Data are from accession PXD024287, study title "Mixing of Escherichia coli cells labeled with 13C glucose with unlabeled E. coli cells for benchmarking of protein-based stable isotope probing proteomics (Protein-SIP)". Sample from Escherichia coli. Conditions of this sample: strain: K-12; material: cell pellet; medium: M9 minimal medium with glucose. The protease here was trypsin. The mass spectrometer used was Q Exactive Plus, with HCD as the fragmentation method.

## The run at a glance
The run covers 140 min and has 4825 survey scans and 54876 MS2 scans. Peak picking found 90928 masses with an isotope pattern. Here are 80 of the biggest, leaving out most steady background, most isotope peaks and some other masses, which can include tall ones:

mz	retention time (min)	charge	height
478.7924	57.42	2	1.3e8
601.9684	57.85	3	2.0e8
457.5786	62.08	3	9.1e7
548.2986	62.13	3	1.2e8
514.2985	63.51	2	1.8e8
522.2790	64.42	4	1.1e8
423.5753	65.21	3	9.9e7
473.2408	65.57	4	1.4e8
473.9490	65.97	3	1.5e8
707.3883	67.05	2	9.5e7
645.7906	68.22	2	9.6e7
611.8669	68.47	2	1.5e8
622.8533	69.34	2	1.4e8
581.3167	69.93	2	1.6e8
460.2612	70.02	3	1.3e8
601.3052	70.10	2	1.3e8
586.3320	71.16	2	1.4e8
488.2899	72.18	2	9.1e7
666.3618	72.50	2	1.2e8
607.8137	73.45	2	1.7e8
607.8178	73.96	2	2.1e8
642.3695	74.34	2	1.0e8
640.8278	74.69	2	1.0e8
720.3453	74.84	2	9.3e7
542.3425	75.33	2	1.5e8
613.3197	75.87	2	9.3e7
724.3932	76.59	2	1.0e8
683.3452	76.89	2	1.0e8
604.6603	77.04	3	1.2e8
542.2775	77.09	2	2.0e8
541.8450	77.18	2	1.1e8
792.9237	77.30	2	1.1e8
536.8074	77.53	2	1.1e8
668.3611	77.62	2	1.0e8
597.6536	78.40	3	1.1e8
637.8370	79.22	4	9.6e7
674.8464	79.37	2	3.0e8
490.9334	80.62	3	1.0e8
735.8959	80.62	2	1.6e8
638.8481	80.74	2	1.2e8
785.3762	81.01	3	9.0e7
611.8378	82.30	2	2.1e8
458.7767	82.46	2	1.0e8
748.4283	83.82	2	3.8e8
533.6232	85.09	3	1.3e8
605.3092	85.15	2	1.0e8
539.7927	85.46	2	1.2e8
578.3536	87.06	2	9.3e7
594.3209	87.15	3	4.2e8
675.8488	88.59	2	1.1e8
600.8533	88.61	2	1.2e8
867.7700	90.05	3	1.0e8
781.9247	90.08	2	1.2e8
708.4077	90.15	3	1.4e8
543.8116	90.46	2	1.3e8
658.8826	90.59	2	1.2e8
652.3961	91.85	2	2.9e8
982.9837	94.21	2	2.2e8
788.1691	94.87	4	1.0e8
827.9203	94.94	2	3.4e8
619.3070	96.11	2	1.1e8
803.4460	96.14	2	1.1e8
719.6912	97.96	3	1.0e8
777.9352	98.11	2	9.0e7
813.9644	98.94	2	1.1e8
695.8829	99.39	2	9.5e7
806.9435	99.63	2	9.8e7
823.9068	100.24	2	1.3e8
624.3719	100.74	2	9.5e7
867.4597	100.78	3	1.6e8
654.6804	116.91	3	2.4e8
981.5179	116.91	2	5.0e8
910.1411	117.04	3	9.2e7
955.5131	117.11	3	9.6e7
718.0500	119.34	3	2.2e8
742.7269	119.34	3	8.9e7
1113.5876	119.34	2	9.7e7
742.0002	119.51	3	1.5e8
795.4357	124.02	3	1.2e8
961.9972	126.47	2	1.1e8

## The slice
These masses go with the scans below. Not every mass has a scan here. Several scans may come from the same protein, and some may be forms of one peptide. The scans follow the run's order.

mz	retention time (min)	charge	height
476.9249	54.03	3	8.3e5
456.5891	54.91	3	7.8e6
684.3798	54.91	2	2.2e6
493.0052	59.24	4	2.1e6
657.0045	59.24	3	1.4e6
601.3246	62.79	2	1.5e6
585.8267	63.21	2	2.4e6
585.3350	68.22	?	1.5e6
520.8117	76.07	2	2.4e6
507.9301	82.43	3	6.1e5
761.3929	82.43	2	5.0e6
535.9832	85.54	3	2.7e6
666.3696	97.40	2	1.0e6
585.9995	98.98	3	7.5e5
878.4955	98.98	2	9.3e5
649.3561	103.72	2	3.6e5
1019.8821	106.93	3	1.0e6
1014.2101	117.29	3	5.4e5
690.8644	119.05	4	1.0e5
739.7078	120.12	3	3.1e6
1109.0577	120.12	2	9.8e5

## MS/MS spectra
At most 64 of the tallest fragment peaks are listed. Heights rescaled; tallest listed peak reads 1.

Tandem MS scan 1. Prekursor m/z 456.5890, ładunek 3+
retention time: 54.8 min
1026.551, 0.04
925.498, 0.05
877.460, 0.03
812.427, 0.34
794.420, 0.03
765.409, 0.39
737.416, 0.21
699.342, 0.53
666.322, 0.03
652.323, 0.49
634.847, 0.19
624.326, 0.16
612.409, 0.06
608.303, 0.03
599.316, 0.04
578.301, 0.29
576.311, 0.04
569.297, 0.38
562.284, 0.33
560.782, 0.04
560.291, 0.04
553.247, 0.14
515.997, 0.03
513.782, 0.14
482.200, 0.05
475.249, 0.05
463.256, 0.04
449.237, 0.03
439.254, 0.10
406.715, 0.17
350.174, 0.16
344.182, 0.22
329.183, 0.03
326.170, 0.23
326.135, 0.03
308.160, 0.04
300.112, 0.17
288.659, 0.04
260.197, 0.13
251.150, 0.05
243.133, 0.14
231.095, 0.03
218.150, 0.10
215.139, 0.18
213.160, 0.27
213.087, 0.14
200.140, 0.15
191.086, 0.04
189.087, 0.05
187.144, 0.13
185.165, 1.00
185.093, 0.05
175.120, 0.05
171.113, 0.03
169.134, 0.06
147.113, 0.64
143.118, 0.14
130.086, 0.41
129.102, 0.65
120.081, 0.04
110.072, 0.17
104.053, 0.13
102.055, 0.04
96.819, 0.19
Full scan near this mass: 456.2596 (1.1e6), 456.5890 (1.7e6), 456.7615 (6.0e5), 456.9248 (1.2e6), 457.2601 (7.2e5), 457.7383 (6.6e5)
Putative peptide: VLETILHSEQAK
ID confidence: secure, 99%
Matched peaks: 102.06 -> imm E, 110.07 -> imm H, 129.10 -> y1-H2O, 130.09 -> y1-NH3, 147.11 -> y1, 185.17 -> a2, 187.14 -> internal TI-CO, 200.14 -> y2-H2O, 213.09 -> internal ET-H2O, 213.16 -> b2, 215.14 -> internal TI, 218.15 -> y2, 231.10 -> internal ET, 243.13 -> internal LE, 251.15 -> internal LH, 326.17 -> internal LET-H2O, 329.18 -> y3-NH3, 344.18 -> internal LET, 350.17 -> y6(2+), 406.72 -> y7(2+), 463.26 -> y8(2+), 475.25 -> y4, 482.20 -> internal HSEQ, 513.78 -> y9(2+), 562.28 -> y5, 569.30 -> y10-H2O(2+), 578.30 -> y10(2+), 634.85 -> y11(2+), 699.34 -> y6, 794.42 -> y7-H2O, 812.43 -> y7, 925.50 -> y8, 1026.55 -> y9

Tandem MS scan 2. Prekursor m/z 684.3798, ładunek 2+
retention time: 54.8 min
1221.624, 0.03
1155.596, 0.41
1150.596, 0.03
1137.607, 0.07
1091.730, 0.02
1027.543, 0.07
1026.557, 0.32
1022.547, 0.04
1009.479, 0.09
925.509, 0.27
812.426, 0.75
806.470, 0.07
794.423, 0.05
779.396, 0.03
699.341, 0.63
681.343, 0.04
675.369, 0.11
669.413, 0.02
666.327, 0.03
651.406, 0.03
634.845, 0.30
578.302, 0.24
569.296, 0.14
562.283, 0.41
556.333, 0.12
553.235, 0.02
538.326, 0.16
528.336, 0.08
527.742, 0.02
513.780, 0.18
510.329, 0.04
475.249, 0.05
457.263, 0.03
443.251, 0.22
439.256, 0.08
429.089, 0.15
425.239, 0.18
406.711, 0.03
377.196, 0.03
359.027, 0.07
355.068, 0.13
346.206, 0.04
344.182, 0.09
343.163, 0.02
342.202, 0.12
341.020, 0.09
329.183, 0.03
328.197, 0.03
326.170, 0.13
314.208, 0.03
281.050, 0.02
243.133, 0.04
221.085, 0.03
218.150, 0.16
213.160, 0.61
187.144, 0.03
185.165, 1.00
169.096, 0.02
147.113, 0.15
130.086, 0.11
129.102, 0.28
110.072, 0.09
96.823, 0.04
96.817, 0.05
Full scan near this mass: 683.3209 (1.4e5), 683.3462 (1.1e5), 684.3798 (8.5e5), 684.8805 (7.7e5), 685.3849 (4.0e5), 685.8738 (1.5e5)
Same neutral mass as scan 1, in a different charge state and at about the same time. Recurring here: that scan's y6, y7, y7(2+), y8, y9, y9(2+), y10(2+) and y11(2+).
Putative peptide: VLETILHSEQAK
ID confidence: secure, 99%
Matched peaks: 110.07 -> imm H, 129.10 -> y1-H2O, 130.09 -> y1-NH3, 147.11 -> y1, 185.17 -> a2, 213.16 -> b2, 218.15 -> y2, 243.13 -> internal LE, 314.21 -> a3, 326.17 -> internal LET-H2O, 328.20 -> y3-H2O, 329.18 -> y3-NH3, 342.20 -> b3, 344.18 -> internal LET, 346.21 -> y3, 406.71 -> y7(2+), 425.24 -> b4-H2O, 443.25 -> b4, 457.26 -> internal LETI, 475.25 -> y4, 513.78 -> y9(2+), 528.34 -> a5, 538.33 -> b5-H2O, 556.33 -> b5, 562.28 -> y5, 569.30 -> y10-H2O(2+), 578.30 -> y10(2+), 634.85 -> y11(2+), 651.41 -> b6-H2O, 669.41 -> b6, 675.37 -> precursor-H2O(2+), 699.34 -> y6, 794.42 -> y7-H2O, 806.47 -> b7, 812.43 -> y7, 925.51 -> y8, 1022.55 -> b9, 1026.56 -> y9, 1150.60 -> b10, 1155.60 -> y10

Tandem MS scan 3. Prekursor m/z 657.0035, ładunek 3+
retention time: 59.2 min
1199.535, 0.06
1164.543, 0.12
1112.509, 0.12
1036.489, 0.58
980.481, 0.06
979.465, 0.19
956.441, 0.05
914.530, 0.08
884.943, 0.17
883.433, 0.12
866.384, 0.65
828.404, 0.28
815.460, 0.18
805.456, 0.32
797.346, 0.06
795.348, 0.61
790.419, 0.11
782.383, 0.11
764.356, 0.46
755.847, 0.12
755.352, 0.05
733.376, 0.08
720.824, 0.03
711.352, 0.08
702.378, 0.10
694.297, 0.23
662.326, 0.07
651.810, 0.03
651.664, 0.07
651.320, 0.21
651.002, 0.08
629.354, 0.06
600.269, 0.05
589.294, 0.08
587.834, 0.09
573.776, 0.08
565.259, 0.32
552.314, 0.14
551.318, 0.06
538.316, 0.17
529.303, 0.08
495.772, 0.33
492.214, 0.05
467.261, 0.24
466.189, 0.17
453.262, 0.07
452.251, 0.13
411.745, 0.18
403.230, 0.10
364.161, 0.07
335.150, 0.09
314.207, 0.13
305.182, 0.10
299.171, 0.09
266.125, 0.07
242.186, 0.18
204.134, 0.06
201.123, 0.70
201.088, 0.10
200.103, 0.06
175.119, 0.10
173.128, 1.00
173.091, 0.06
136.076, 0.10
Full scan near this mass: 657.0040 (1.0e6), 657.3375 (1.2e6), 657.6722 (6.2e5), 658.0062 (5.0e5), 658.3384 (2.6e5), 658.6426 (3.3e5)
Putative peptide: SLLKPEHQGLATEVMC[Carbamidomethyl]R
ID confidence: secure, 99%
Matched peaks: 173.09 -> internal AT, 173.13 -> a2, 175.12 -> y1, 201.12 -> b2, 242.19 -> internal LK, 266.13 -> internal HQ, 299.17 -> internal QGL, 314.21 -> b3, 335.15 -> y2, 364.16 -> internal PEH, 403.23 -> b7(2+), 466.19 -> y3, 467.26 -> b8(2+), 495.77 -> b9(2+), 552.31 -> b10(2+), 565.26 -> y4, 573.78 -> y10-H2O(2+), 587.83 -> b11(2+), 629.35 -> b12-H2O(2+), 651.00 -> precursor-H2O(3+), 662.33 -> internal PEHQGL, 694.30 -> y5, 755.35 -> y13-H2O(2+), 755.85 -> y13-NH3(2+), 764.36 -> y13(2+), 795.35 -> y6, 805.46 -> b7, 828.40 -> y14(2+), 866.38 -> y7, 884.94 -> y15(2+), 979.47 -> y8, 1036.49 -> y9, 1164.54 -> y10

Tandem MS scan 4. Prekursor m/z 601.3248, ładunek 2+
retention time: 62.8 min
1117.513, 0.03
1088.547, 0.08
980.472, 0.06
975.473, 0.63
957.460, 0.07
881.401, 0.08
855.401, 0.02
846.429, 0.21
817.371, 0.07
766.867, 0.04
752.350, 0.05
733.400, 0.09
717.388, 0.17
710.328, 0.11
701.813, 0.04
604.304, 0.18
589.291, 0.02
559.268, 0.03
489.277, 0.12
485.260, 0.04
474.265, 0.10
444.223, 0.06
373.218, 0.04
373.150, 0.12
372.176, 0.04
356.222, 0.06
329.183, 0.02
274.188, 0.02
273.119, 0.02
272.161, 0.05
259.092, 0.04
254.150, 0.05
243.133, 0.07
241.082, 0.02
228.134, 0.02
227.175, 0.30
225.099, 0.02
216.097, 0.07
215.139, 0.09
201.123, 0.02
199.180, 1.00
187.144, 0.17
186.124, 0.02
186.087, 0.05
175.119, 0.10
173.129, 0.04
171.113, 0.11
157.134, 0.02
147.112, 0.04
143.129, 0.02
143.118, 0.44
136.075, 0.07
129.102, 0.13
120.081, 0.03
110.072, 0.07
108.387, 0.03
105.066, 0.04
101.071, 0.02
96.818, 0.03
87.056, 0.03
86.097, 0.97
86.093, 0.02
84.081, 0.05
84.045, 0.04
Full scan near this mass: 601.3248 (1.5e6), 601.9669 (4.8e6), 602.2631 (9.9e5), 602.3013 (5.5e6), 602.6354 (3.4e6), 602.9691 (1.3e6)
Putative peptide: IIEELDNTVR
ID confidence: secure, 99%
Matched peaks: 84.05 -> imm E-H2O, 86.10 -> imm L/I, 87.06 -> imm N, 173.13 -> internal TV-CO, 175.12 -> y1, 199.18 -> a2, 201.12 -> internal TV, 215.14 -> internal IE-CO, 216.10 -> internal NT, 227.18 -> b2, 241.08 -> internal EE-H2O, 243.13 -> internal IE, 259.09 -> internal EE, 274.19 -> y2, 372.18 -> internal IEE, 485.26 -> b4, 489.28 -> y4, 604.30 -> y5, 717.39 -> y6, 846.43 -> y7, 957.46 -> y8-H2O, 975.47 -> y8
Probable co-eluting peptide: GITINTSHVEYDTPTR (3+, m/z 601.97): 171.11 -> b2, 272.16 -> b3, 373.22 -> y3, 474.27 -> y4, 589.29 -> y5, 881.40 -> y7, 980.47 -> y8

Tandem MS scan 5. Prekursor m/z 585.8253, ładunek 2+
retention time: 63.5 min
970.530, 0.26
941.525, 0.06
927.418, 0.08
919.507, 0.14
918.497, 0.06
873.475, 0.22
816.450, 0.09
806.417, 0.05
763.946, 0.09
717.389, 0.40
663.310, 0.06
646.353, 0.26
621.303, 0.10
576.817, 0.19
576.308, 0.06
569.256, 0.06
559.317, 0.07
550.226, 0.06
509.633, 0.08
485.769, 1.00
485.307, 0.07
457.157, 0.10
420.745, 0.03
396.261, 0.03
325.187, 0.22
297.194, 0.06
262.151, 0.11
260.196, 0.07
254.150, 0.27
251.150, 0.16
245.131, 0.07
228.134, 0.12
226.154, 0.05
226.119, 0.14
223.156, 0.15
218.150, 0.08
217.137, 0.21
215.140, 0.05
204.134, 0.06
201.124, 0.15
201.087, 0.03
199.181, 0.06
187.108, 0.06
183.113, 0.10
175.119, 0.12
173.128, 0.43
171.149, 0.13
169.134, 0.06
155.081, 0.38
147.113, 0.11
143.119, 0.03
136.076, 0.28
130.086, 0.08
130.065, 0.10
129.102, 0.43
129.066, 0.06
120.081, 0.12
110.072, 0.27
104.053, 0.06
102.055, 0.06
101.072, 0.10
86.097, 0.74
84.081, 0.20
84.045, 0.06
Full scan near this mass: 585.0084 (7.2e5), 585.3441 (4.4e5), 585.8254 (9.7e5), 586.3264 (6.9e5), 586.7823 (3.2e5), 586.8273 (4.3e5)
Putative peptide: TVPGVASALAER
ID confidence: secure, 99%
Matched peaks: 84.05 -> imm E-H2O, 86.10 -> imm L/I, 102.06 -> imm E, 155.08 -> internal PG, 173.13 -> a2, 175.12 -> y1, 183.11 -> b2-H2O, 201.09 -> internal AE, 201.12 -> b2, 228.13 -> internal GVA, 254.15 -> internal VPG, 325.19 -> internal PGVA, 485.77 -> y10(2+), 559.32 -> y5, 576.82 -> precursor-H2O(2+), 646.35 -> y6, 717.39 -> y7, 816.45 -> y8, 873.48 -> y9, 970.53 -> y10

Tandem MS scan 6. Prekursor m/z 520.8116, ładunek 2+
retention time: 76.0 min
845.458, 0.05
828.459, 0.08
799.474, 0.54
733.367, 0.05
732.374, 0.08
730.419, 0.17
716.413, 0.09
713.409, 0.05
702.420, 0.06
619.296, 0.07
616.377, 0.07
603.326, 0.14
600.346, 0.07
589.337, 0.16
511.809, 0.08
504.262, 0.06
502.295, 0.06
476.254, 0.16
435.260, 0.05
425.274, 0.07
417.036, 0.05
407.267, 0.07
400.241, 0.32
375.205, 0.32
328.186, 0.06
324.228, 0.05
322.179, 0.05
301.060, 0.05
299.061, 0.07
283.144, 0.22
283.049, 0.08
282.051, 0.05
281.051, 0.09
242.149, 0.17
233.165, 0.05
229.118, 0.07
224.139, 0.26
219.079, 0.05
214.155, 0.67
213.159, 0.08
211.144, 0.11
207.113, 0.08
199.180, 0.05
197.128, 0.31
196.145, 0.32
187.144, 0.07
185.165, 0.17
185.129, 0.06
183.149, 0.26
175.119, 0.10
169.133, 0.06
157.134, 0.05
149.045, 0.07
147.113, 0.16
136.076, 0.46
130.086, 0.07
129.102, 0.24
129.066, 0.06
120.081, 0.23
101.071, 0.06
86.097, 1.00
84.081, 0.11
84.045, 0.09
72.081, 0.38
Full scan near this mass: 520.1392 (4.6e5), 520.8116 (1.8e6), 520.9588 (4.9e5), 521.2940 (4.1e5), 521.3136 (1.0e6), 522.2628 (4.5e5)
Putative peptide: QLPILTPMK
ID confidence: secure, 99%
Matched peaks: 84.05 -> imm Q-NH3, 84.08 -> imm K-NH3, 86.10 -> imm L/I, 101.07 -> a1, 129.10 -> y1-H2O, 130.09 -> y1-NH3, 147.11 -> y1, 183.15 -> internal LP-CO, 211.14 -> internal LP, 214.16 -> a2, 224.14 -> b2-H2O, 242.15 -> b2, 322.18 -> b3-NH3, 324.23 -> internal LPI, 375.21 -> y3, 400.24 -> y7(2+), 425.27 -> internal PILT, 435.26 -> b4-NH3, 476.25 -> y4, 511.81 -> precursor-H2O(2+), 589.34 -> y5, 702.42 -> y6, 799.47 -> y7

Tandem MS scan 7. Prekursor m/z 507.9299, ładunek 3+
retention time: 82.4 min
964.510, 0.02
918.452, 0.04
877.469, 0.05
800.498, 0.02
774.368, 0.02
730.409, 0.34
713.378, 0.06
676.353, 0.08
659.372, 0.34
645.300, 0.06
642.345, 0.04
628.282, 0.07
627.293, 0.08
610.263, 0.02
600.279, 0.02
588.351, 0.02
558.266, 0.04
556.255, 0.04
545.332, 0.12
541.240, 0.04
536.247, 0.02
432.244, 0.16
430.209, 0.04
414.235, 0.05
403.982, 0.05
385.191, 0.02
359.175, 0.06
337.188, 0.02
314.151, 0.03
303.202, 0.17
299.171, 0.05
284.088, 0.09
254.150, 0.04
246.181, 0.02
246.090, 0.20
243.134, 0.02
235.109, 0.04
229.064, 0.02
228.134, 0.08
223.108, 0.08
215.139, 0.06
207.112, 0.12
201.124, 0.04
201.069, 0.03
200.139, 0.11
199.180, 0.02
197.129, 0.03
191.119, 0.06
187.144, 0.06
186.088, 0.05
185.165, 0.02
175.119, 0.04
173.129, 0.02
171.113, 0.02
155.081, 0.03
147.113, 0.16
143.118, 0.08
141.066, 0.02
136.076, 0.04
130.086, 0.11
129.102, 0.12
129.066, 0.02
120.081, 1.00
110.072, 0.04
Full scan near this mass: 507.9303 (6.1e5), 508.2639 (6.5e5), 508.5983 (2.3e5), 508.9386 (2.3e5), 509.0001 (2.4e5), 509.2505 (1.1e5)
Putative peptide: MNIAGASFANIEGVK
ID confidence: secure, 99%
Matched peaks: 120.08 -> imm F, 129.07 -> internal AG, 129.10 -> y1-H2O, 130.09 -> y1-NH3, 147.11 -> y1, 186.09 -> internal AN, 200.14 -> internal NI-CO, 207.11 -> internal SF-CO, 215.14 -> internal IE-CO, 228.13 -> internal NI, 229.06 -> b2-NH3, 235.11 -> internal SF, 243.13 -> internal IE, 246.09 -> b2, 246.18 -> y2, 299.17 -> internal NIA, 303.20 -> y3, 359.18 -> b3, 414.24 -> y4-H2O, 430.21 -> b4, 432.24 -> y4, 541.24 -> b6-NH3, 545.33 -> y5, 558.27 -> b6, 627.29 -> b7-H2O, 642.35 -> y6-NH3, 645.30 -> b7, 659.37 -> y6, 713.38 -> y7-NH3, 730.41 -> y7, 877.47 -> y8, 964.51 -> y9

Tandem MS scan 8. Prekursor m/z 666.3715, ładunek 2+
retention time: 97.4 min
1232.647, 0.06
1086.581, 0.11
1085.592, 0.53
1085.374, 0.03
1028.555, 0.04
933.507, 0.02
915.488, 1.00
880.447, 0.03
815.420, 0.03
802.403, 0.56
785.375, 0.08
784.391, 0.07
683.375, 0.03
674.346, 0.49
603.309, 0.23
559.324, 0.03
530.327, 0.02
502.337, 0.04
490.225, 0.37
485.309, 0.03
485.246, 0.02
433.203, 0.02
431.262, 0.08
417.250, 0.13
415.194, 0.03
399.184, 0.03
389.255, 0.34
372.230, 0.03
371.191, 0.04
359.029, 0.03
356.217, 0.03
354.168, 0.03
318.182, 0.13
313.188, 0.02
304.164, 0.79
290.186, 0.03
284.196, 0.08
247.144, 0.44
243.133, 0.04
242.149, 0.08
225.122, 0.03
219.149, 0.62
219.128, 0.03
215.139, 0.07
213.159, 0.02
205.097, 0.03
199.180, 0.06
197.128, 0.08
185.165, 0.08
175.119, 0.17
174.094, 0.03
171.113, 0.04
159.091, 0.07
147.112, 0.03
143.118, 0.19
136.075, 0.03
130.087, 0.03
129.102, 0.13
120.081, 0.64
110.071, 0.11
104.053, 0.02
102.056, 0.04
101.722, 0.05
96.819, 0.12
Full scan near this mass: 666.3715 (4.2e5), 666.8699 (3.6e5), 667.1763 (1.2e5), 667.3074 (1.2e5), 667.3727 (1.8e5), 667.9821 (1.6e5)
Putative peptide: VFGILQALGEER
ID confidence: secure, 99%
Matched peaks: 102.06 -> imm E, 120.08 -> imm F, 143.12 -> internal GI-CO, 171.11 -> internal GI, 175.12 -> y1, 205.10 -> internal FG, 219.15 -> a2, 242.15 -> internal LQ, 247.14 -> b2, 284.20 -> internal GIL, 304.16 -> b3, 313.19 -> internal LQA, 318.18 -> internal FGI, 371.19 -> internal ALGE, 389.26 -> a4, 415.19 -> y3-H2O, 417.25 -> b4, 431.26 -> internal FGIL, 433.20 -> y3, 490.23 -> y4, 603.31 -> y5, 674.35 -> y6, 784.39 -> y7-H2O, 785.38 -> y7-NH3, 802.40 -> y7, 915.49 -> y8, 1085.59 -> y10

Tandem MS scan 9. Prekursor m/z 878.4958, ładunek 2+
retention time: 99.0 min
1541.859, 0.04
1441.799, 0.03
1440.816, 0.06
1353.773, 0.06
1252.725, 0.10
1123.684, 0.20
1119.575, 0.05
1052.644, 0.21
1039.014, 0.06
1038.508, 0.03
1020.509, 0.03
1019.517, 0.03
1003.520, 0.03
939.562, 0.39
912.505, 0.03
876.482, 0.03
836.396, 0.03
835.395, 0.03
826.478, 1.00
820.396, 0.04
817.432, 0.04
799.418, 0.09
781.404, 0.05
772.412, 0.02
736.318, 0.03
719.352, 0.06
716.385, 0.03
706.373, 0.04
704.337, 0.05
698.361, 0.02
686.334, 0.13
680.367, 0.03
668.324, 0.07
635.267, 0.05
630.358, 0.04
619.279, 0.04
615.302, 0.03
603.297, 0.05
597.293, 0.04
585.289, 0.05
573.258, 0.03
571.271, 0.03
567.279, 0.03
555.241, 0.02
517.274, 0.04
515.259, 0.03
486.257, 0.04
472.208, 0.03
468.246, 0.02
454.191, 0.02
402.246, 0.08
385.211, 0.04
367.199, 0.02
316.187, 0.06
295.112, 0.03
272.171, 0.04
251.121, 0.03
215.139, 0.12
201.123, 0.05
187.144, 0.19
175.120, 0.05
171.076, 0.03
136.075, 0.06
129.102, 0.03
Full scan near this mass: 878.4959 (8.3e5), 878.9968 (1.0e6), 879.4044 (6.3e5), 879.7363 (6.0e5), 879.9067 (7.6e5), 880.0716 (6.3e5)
Putative peptide: TITSTEALLPVLDQVR
ID confidence: secure, 99%
Matched peaks: 175.12 -> y1, 187.14 -> a2, 215.14 -> b2, 316.19 -> b3, 385.21 -> b4-H2O, 402.25 -> y3, 486.26 -> b5-H2O, 517.27 -> y4, 615.30 -> b6-H2O, 630.36 -> y5, 686.33 -> b7-H2O, 799.42 -> b8-H2O, 817.43 -> b8, 826.48 -> y7, 912.51 -> b9-H2O, 939.56 -> y8, 1052.64 -> y9, 1123.68 -> y10, 1252.73 -> y11, 1353.77 -> y12, 1440.82 -> y13, 1541.86 -> y14

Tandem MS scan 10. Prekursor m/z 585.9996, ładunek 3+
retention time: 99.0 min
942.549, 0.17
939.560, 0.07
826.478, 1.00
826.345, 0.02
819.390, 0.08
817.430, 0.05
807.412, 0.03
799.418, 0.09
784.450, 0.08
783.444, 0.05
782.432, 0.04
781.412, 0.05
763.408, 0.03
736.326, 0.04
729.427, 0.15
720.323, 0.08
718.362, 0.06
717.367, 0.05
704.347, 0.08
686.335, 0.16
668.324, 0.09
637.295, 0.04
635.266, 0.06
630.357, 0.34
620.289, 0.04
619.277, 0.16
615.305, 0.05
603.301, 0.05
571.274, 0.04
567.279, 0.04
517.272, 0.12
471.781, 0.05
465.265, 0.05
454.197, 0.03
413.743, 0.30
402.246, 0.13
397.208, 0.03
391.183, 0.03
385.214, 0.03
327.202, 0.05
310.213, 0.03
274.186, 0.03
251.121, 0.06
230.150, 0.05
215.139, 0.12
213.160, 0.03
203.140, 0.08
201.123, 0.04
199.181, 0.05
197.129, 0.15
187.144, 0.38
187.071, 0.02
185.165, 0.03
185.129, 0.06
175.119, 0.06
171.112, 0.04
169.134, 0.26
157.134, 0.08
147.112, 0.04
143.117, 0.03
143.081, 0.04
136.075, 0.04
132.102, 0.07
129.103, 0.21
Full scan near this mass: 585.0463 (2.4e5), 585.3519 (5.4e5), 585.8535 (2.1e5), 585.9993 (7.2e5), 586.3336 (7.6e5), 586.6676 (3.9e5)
Same neutral mass as scan 9, in a different charge state and at about the same time. Shared peaks include scan 9's b2, b8, y1, y3, y4, y5, y7 and y8.
Putative peptide: TITSTEALLPVLDQVR
ID confidence: secure, 99%
Matched peaks: 157.13 -> internal AL-CO, 175.12 -> y1, 185.13 -> internal AL, 185.17 -> internal VL-CO, 187.14 -> a2, 197.13 -> b2-H2O, 213.16 -> internal VL, 215.14 -> b2, 274.19 -> y2, 310.21 -> internal LPV, 402.25 -> y3, 413.74 -> y7(2+), 517.27 -> y4, 630.36 -> y5, 686.34 -> b7-H2O, 704.35 -> b7, 729.43 -> y6, 799.42 -> b8-H2O, 817.43 -> b8, 826.48 -> y7, 939.56 -> y8

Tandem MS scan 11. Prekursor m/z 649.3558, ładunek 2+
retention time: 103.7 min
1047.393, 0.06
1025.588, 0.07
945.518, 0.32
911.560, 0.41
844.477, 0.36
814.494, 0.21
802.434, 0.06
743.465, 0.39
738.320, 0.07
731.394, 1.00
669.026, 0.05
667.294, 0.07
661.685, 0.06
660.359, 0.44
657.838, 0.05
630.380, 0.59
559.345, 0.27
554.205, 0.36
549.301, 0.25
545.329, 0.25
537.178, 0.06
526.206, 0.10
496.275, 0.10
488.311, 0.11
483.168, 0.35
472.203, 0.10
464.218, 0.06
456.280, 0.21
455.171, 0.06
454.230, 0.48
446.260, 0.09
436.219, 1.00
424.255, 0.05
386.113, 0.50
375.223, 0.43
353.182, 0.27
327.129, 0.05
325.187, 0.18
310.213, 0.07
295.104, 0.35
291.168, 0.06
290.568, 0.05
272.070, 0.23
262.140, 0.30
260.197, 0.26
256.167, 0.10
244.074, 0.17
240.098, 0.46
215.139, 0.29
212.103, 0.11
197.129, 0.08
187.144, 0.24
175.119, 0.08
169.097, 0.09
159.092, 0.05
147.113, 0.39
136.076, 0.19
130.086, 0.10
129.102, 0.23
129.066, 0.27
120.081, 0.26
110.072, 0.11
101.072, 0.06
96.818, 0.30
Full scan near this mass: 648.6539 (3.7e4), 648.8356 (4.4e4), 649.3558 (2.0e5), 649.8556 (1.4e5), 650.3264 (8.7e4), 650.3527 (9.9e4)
Putative peptide: [Gln->pyro-Glu]-QQITLADVADIK
ID confidence: secure, 99%
Matched peaks: 101.07 -> imm Q, 129.10 -> y1-H2O, 130.09 -> y1-NH3, 147.11 -> y1, 187.14 -> internal IT-CO, 197.13 -> internal IT-H2O, 212.10 -> a2, 215.14 -> internal IT, 240.10 -> b2, 260.20 -> y2, 325.19 -> a3, 353.18 -> b3, 375.22 -> y3, 436.22 -> b4-H2O, 446.26 -> y4, 454.23 -> b4, 456.28 -> internal QITL, 545.33 -> y5, 549.30 -> b5-H2O, 660.36 -> y6, 731.39 -> y7, 844.48 -> y8, 945.52 -> y9

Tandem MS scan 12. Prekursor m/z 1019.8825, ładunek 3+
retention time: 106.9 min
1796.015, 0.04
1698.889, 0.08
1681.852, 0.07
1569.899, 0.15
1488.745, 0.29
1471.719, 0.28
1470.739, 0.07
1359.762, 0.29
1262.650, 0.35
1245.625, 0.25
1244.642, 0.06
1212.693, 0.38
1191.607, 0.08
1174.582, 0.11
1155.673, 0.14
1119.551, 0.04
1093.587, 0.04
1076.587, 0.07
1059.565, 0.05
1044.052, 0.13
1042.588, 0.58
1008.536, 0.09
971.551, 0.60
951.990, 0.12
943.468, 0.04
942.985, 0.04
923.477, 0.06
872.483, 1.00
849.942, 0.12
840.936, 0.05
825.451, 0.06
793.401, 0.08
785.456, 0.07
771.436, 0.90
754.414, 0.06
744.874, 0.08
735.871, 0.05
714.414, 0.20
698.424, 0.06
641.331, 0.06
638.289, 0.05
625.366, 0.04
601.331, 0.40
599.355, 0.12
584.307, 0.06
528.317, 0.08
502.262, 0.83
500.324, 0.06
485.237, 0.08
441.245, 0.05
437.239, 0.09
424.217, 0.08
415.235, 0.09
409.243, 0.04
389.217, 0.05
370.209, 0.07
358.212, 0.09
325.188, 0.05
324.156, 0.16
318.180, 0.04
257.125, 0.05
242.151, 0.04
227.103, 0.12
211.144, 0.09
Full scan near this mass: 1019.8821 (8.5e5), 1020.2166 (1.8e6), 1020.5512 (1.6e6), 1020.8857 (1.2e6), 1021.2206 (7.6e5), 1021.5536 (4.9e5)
Putative peptide: QAGIALAGGHSIDAPEPIFGLAVTGIVPTER
ID confidence: secure, 99%
Matched peaks: 211.14 -> internal PI, 227.10 -> internal PE, 242.15 -> internal AGI, 257.13 -> b3, 318.18 -> internal IFG, 324.16 -> internal PEP, 358.21 -> internal PIF, 370.21 -> b4, 389.22 -> internal FGLA, 415.24 -> internal PIFG, 424.22 -> b5-NH3, 437.24 -> internal PEPI, 441.25 -> b5, 485.24 -> y4-NH3, 502.26 -> y4, 528.32 -> internal PIFGL, 584.31 -> y5-NH3, 599.36 -> internal PIFGLA, 601.33 -> y5, 625.37 -> b7, 641.33 -> internal PEPIFG, 714.41 -> y6, 735.87 -> b16-H2O(2+), 744.87 -> b16(2+), 754.41 -> y7-NH3, 771.44 -> y7, 785.46 -> y15(2+), 793.40 -> b17(2+), 840.94 -> b18-H2O(2+), 849.94 -> b18(2+), 872.48 -> y8, 923.48 -> b19(2+), 942.99 -> b20-H2O(2+), 943.47 -> b20-NH3(2+), 951.99 -> b20(2+), 971.55 -> y9, 1008.54 -> b21(2+), 1042.59 -> y10, 1044.05 -> b22(2+), 1059.57 -> b12-NH3, 1076.59 -> b12, 1093.59 -> b23(2+), 1155.67 -> y11, 1174.58 -> b13-NH3, 1191.61 -> b13, 1212.69 -> y12, 1244.64 -> b14-H2O, 1245.63 -> b14-NH3, 1262.65 -> b14, 1359.76 -> y13, 1470.74 -> b16-H2O, 1471.72 -> b16-NH3, 1488.75 -> b16, 1569.90 -> y15, 1681.85 -> b18-NH3, 1698.89 -> b18

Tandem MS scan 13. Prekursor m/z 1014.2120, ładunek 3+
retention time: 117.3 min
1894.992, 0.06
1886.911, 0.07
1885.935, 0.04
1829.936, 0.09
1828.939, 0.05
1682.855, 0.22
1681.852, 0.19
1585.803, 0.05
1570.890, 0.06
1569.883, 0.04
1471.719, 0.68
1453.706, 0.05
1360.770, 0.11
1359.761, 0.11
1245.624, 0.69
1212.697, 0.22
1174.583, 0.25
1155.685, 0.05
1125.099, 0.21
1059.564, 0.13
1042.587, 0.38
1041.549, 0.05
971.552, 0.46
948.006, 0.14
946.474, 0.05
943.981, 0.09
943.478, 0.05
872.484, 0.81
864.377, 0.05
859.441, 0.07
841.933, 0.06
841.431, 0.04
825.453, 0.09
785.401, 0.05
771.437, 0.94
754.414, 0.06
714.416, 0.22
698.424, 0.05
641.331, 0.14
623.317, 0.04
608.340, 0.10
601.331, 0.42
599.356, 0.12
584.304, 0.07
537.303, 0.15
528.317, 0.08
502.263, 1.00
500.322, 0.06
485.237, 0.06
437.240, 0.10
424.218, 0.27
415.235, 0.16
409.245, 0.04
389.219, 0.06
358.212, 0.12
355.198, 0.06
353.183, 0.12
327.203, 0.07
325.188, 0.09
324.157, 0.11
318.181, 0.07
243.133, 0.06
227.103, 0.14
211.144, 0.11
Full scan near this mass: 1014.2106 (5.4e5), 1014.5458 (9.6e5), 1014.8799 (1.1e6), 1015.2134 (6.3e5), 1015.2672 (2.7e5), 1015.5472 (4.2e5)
Compared with scan 12, this peptide measures about 17.01 Da lighter. The peaks in common include scan 12's y6, y7, y8, y9, y10, y11, y12 and y13. Shifted by that mass: scan 12's b7 to 608.34, b12 to 1059.56, b13 to 1174.58, b14 to 1245.62, b16 to 1471.72.
Putative peptide: [Gln->pyro-Glu]-QAGIALAGGHSIDAPEPIFGLAVTGIVPTER
ID confidence: secure, 99%
Matched peaks: 211.14 -> internal PI, 227.10 -> internal PE, 318.18 -> internal IFG, 324.16 -> internal PEP, 325.19 -> a4, 353.18 -> b4, 358.21 -> internal PIF, 389.22 -> internal FGLA, 415.24 -> internal PIFG, 424.22 -> b5, 437.24 -> internal PEPI, 485.24 -> y4-NH3, 502.26 -> y4, 528.32 -> internal PIFGL, 537.30 -> b6, 584.30 -> y5-NH3, 599.36 -> internal PIFGLA, 601.33 -> y5, 608.34 -> b7, 623.32 -> b14(2+), 641.33 -> internal PEPIFG, 714.42 -> y6, 754.41 -> y7-NH3, 771.44 -> y7, 841.43 -> b18(2+), 841.93 -> b18(2+) M+1, 859.44 -> b10, 872.48 -> y8, 943.48 -> b20(2+), 943.98 -> b20(2+) M+1, 946.47 -> b11, 971.55 -> y9, 1041.55 -> b12-H2O, 1042.59 -> y10, 1059.56 -> b12, 1155.69 -> y11, 1174.58 -> b13, 1212.70 -> y12, 1245.62 -> b14, 1359.76 -> y13, 1360.77 -> y13 M+1, 1453.71 -> b16-H2O, 1471.72 -> b16, 1681.85 -> b18, 1682.86 -> b18 M+1, 1828.94 -> b19, 1829.94 -> b19 M+1, 1885.94 -> b20

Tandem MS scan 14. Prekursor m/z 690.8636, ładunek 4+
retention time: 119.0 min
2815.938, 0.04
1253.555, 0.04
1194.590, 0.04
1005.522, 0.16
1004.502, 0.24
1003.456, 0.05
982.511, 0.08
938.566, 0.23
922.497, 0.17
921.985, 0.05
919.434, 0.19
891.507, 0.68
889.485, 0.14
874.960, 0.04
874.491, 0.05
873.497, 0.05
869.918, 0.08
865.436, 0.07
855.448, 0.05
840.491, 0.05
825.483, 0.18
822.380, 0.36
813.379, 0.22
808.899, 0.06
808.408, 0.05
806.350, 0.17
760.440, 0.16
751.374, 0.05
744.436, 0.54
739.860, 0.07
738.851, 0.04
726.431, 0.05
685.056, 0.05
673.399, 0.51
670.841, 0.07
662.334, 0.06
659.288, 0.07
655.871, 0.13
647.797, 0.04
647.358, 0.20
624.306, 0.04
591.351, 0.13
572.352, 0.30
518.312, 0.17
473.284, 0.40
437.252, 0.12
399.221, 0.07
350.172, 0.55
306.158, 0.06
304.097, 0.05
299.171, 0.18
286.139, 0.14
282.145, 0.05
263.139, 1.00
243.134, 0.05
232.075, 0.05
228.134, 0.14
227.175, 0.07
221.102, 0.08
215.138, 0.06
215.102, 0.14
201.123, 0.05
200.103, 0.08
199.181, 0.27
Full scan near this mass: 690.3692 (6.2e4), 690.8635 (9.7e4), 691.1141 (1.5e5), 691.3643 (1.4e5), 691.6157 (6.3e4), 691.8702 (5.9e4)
Putative peptide: QAVVDQAKLEEEMGDLLFATVNLAR
ID confidence: probable, 90%
Matched peaks: 200.10 -> b2, 282.15 -> b3-NH3, 286.14 -> internal GDL, 299.17 -> b3, 304.10 -> internal MGD, 399.22 -> internal GDLL, 437.25 -> y8-H2O(2+), 473.28 -> y4, 572.35 -> y5, 624.31 -> b6-NH3, 670.84 -> b12(2+), 673.40 -> y6, 726.43 -> y7-H2O, 744.44 -> y7, 813.38 -> b15-H2O(2+), 822.38 -> b15(2+), 869.92 -> b16-H2O(2+), 873.50 -> y8-H2O, 891.51 -> y8, 1194.59 -> b11-NH3
Probable co-eluting peptide: LLALREELKDELEIVMR (3+, m/z 690.73): 227.18 -> b2, 306.16 -> y2, 518.31 -> y4, 647.36 -> y5, 760.44 -> y6, 825.48 -> b7, 889.49 -> y7, 938.57 -> b8, 1004.50 -> y8

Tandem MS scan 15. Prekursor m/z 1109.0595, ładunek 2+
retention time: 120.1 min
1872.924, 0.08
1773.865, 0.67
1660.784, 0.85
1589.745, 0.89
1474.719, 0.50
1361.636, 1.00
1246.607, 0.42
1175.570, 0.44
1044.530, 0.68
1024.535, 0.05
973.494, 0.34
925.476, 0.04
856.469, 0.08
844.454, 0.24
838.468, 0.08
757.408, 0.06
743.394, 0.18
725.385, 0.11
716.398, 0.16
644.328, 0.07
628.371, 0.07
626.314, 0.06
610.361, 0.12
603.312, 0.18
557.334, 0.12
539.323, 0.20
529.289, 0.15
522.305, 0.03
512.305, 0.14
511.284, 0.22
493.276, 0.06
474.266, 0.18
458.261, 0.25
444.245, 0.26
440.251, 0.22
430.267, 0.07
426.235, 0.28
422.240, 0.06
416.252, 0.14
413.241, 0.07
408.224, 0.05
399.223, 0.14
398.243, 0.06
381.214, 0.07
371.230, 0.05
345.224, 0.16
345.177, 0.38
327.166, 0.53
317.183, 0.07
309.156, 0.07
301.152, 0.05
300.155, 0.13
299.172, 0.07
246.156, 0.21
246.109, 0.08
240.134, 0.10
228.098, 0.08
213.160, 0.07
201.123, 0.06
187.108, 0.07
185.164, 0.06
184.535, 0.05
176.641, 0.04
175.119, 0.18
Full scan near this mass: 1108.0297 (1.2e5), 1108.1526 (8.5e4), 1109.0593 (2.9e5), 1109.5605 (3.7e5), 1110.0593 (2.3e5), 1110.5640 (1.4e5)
Putative peptide: VSGTVLADIDAMAEQIEEVAR
ID confidence: secure, 99%
Matched peaks: 175.12 -> y1, 185.16 -> internal VL-CO, 187.11 -> b2, 201.12 -> internal TV, 213.16 -> internal VL, 228.10 -> internal SGT-H2O, 246.11 -> internal SGT, 246.16 -> y2, 300.16 -> internal LAD, 317.18 -> a4, 327.17 -> b4-H2O, 345.18 -> b4, 345.22 -> y3, 371.23 -> internal GTVL, 399.22 -> internal VLAD, 413.24 -> internal LADI, 416.25 -> a5, 426.24 -> b5-H2O, 444.25 -> b5, 474.27 -> y4, 539.32 -> b6-H2O, 557.33 -> b6, 603.31 -> y5, 610.36 -> b7-H2O, 628.37 -> b7, 716.40 -> y6, 725.39 -> b8-H2O, 743.39 -> b8, 838.47 -> b9-H2O, 844.45 -> y7, 856.47 -> b9, 973.49 -> y8, 1024.54 -> b11-H2O, 1044.53 -> y9, 1175.57 -> y10, 1246.61 -> y11, 1361.64 -> y12, 1474.72 -> y13, 1589.75 -> y14, 1660.78 -> y15, 1773.87 -> y16

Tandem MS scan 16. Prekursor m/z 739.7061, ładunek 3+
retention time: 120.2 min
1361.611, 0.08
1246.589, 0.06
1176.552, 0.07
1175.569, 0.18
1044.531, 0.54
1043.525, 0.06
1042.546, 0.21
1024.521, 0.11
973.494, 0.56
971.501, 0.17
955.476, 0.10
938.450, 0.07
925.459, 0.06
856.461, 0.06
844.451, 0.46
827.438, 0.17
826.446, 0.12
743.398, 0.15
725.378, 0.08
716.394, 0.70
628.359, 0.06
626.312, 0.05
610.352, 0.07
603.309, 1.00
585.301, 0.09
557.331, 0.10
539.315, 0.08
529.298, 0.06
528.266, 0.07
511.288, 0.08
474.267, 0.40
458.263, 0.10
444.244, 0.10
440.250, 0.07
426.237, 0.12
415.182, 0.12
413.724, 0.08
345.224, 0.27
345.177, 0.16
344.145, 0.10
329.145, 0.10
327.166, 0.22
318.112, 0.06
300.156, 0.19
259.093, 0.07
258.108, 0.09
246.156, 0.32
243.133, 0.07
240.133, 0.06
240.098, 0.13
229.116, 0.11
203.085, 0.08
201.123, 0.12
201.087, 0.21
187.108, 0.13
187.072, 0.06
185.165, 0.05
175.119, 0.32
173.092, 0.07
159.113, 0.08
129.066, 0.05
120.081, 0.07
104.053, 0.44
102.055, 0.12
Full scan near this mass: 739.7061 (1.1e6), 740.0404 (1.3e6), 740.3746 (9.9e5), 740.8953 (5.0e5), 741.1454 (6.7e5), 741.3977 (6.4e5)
Same neutral mass as scan 15, in a different charge state and at about the same time. The peaks in common include that scan's y3, y4, y5, y6, y7, y8, y9 and y10.
Putative peptide: VSGTVLADIDAMAEQIEEVAR
ID confidence: secure, 99%
Matched peaks: 102.06 -> imm E, 104.05 -> imm M, 159.11 -> a2, 173.09 -> internal AE-CO, 175.12 -> y1, 187.07 -> internal AD, 187.11 -> b2, 201.09 -> internal AE, 201.12 -> internal TV, 203.09 -> internal AM, 229.12 -> internal DI, 240.10 -> internal EQ-H2O, 243.13 -> internal IE, 246.16 -> y2, 258.11 -> internal EQ, 259.09 -> internal EE, 300.16 -> internal LAD, 318.11 -> internal DAM, 327.17 -> b4-H2O, 329.15 -> internal AEQ, 344.15 -> internal DID, 345.18 -> b4, 345.22 -> y3, 413.72 -> y7-H2O(2+), 415.18 -> internal ADID, 426.24 -> b5-H2O, 444.24 -> b5, 474.27 -> y4, 539.32 -> b6-H2O, 557.33 -> b6, 585.30 -> y5-H2O, 603.31 -> y5, 610.35 -> b7-H2O, 628.36 -> b7, 716.39 -> y6, 725.38 -> b8-H2O, 743.40 -> b8, 826.45 -> y7-H2O, 844.45 -> y7, 955.48 -> y8-H2O, 971.50 -> b10, 973.49 -> y8, 1024.52 -> b11-H2O, 1042.55 -> b11, 1044.53 -> y9, 1175.57 -> y10

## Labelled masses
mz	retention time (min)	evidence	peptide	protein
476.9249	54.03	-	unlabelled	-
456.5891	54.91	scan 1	VLETILHSEQAK	selD
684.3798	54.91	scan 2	VLETILHSEQAK	selD
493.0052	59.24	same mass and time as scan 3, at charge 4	SLLKPEHQGLATEVMC[Carbamidomethyl]R	selD
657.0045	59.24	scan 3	SLLKPEHQGLATEVMC[Carbamidomethyl]R	selD
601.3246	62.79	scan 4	IIEELDNTVR	cusA
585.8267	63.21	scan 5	TVPGVASALAER	cusA
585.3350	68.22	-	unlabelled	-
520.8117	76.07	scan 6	QLPILTPMK	cusA
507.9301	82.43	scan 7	MNIAGASFANIEGVK	selD
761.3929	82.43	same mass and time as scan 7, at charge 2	MNIAGASFANIEGVK	selD
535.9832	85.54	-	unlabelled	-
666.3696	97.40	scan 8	VFGILQALGEER	kdgR
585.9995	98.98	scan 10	TITSTEALLPVLDQVR	kdgR
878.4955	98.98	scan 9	TITSTEALLPVLDQVR	kdgR
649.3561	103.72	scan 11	[Gln->pyro-Glu]-QQITLADVADIK	cusA
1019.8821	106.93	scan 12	QAGIALAGGHSIDAPEPIFGLAVTGIVPTER	selD
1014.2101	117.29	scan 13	[Gln->pyro-Glu]-QAGIALAGGHSIDAPEPIFGLAVTGIVPTER	selD
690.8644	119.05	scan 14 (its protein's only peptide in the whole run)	QAVVDQAKLEEEMGDLLFATVNLAR	mazG (rests on one peptide)
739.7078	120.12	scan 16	VSGTVLADIDAMAEQIEEVAR	cusA
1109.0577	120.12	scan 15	VSGTVLADIDAMAEQIEEVAR	cusA

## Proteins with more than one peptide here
- Scans 1, 2, 3, 7, 12 and 13: 4 peptides of Selenide, water dikinase (selD, P66794). These scans cover residues 25-36, 131-161 and 192-223 of its 347 residues.
- Scans 4, 5, 6, 11, 15 and 16: 5 peptides of Cation efflux system protein CusA (cusA, P38054). These scans cover residues 645-654, 685-717 and 785-805 of its 1047 residues.
- Scans 8, 9 and 10: 2 peptides of HTH-type transcriptional regulator KdgR (kdgR, P76268). These scans cover residues 19-30 and 176-191 of its 263 residues.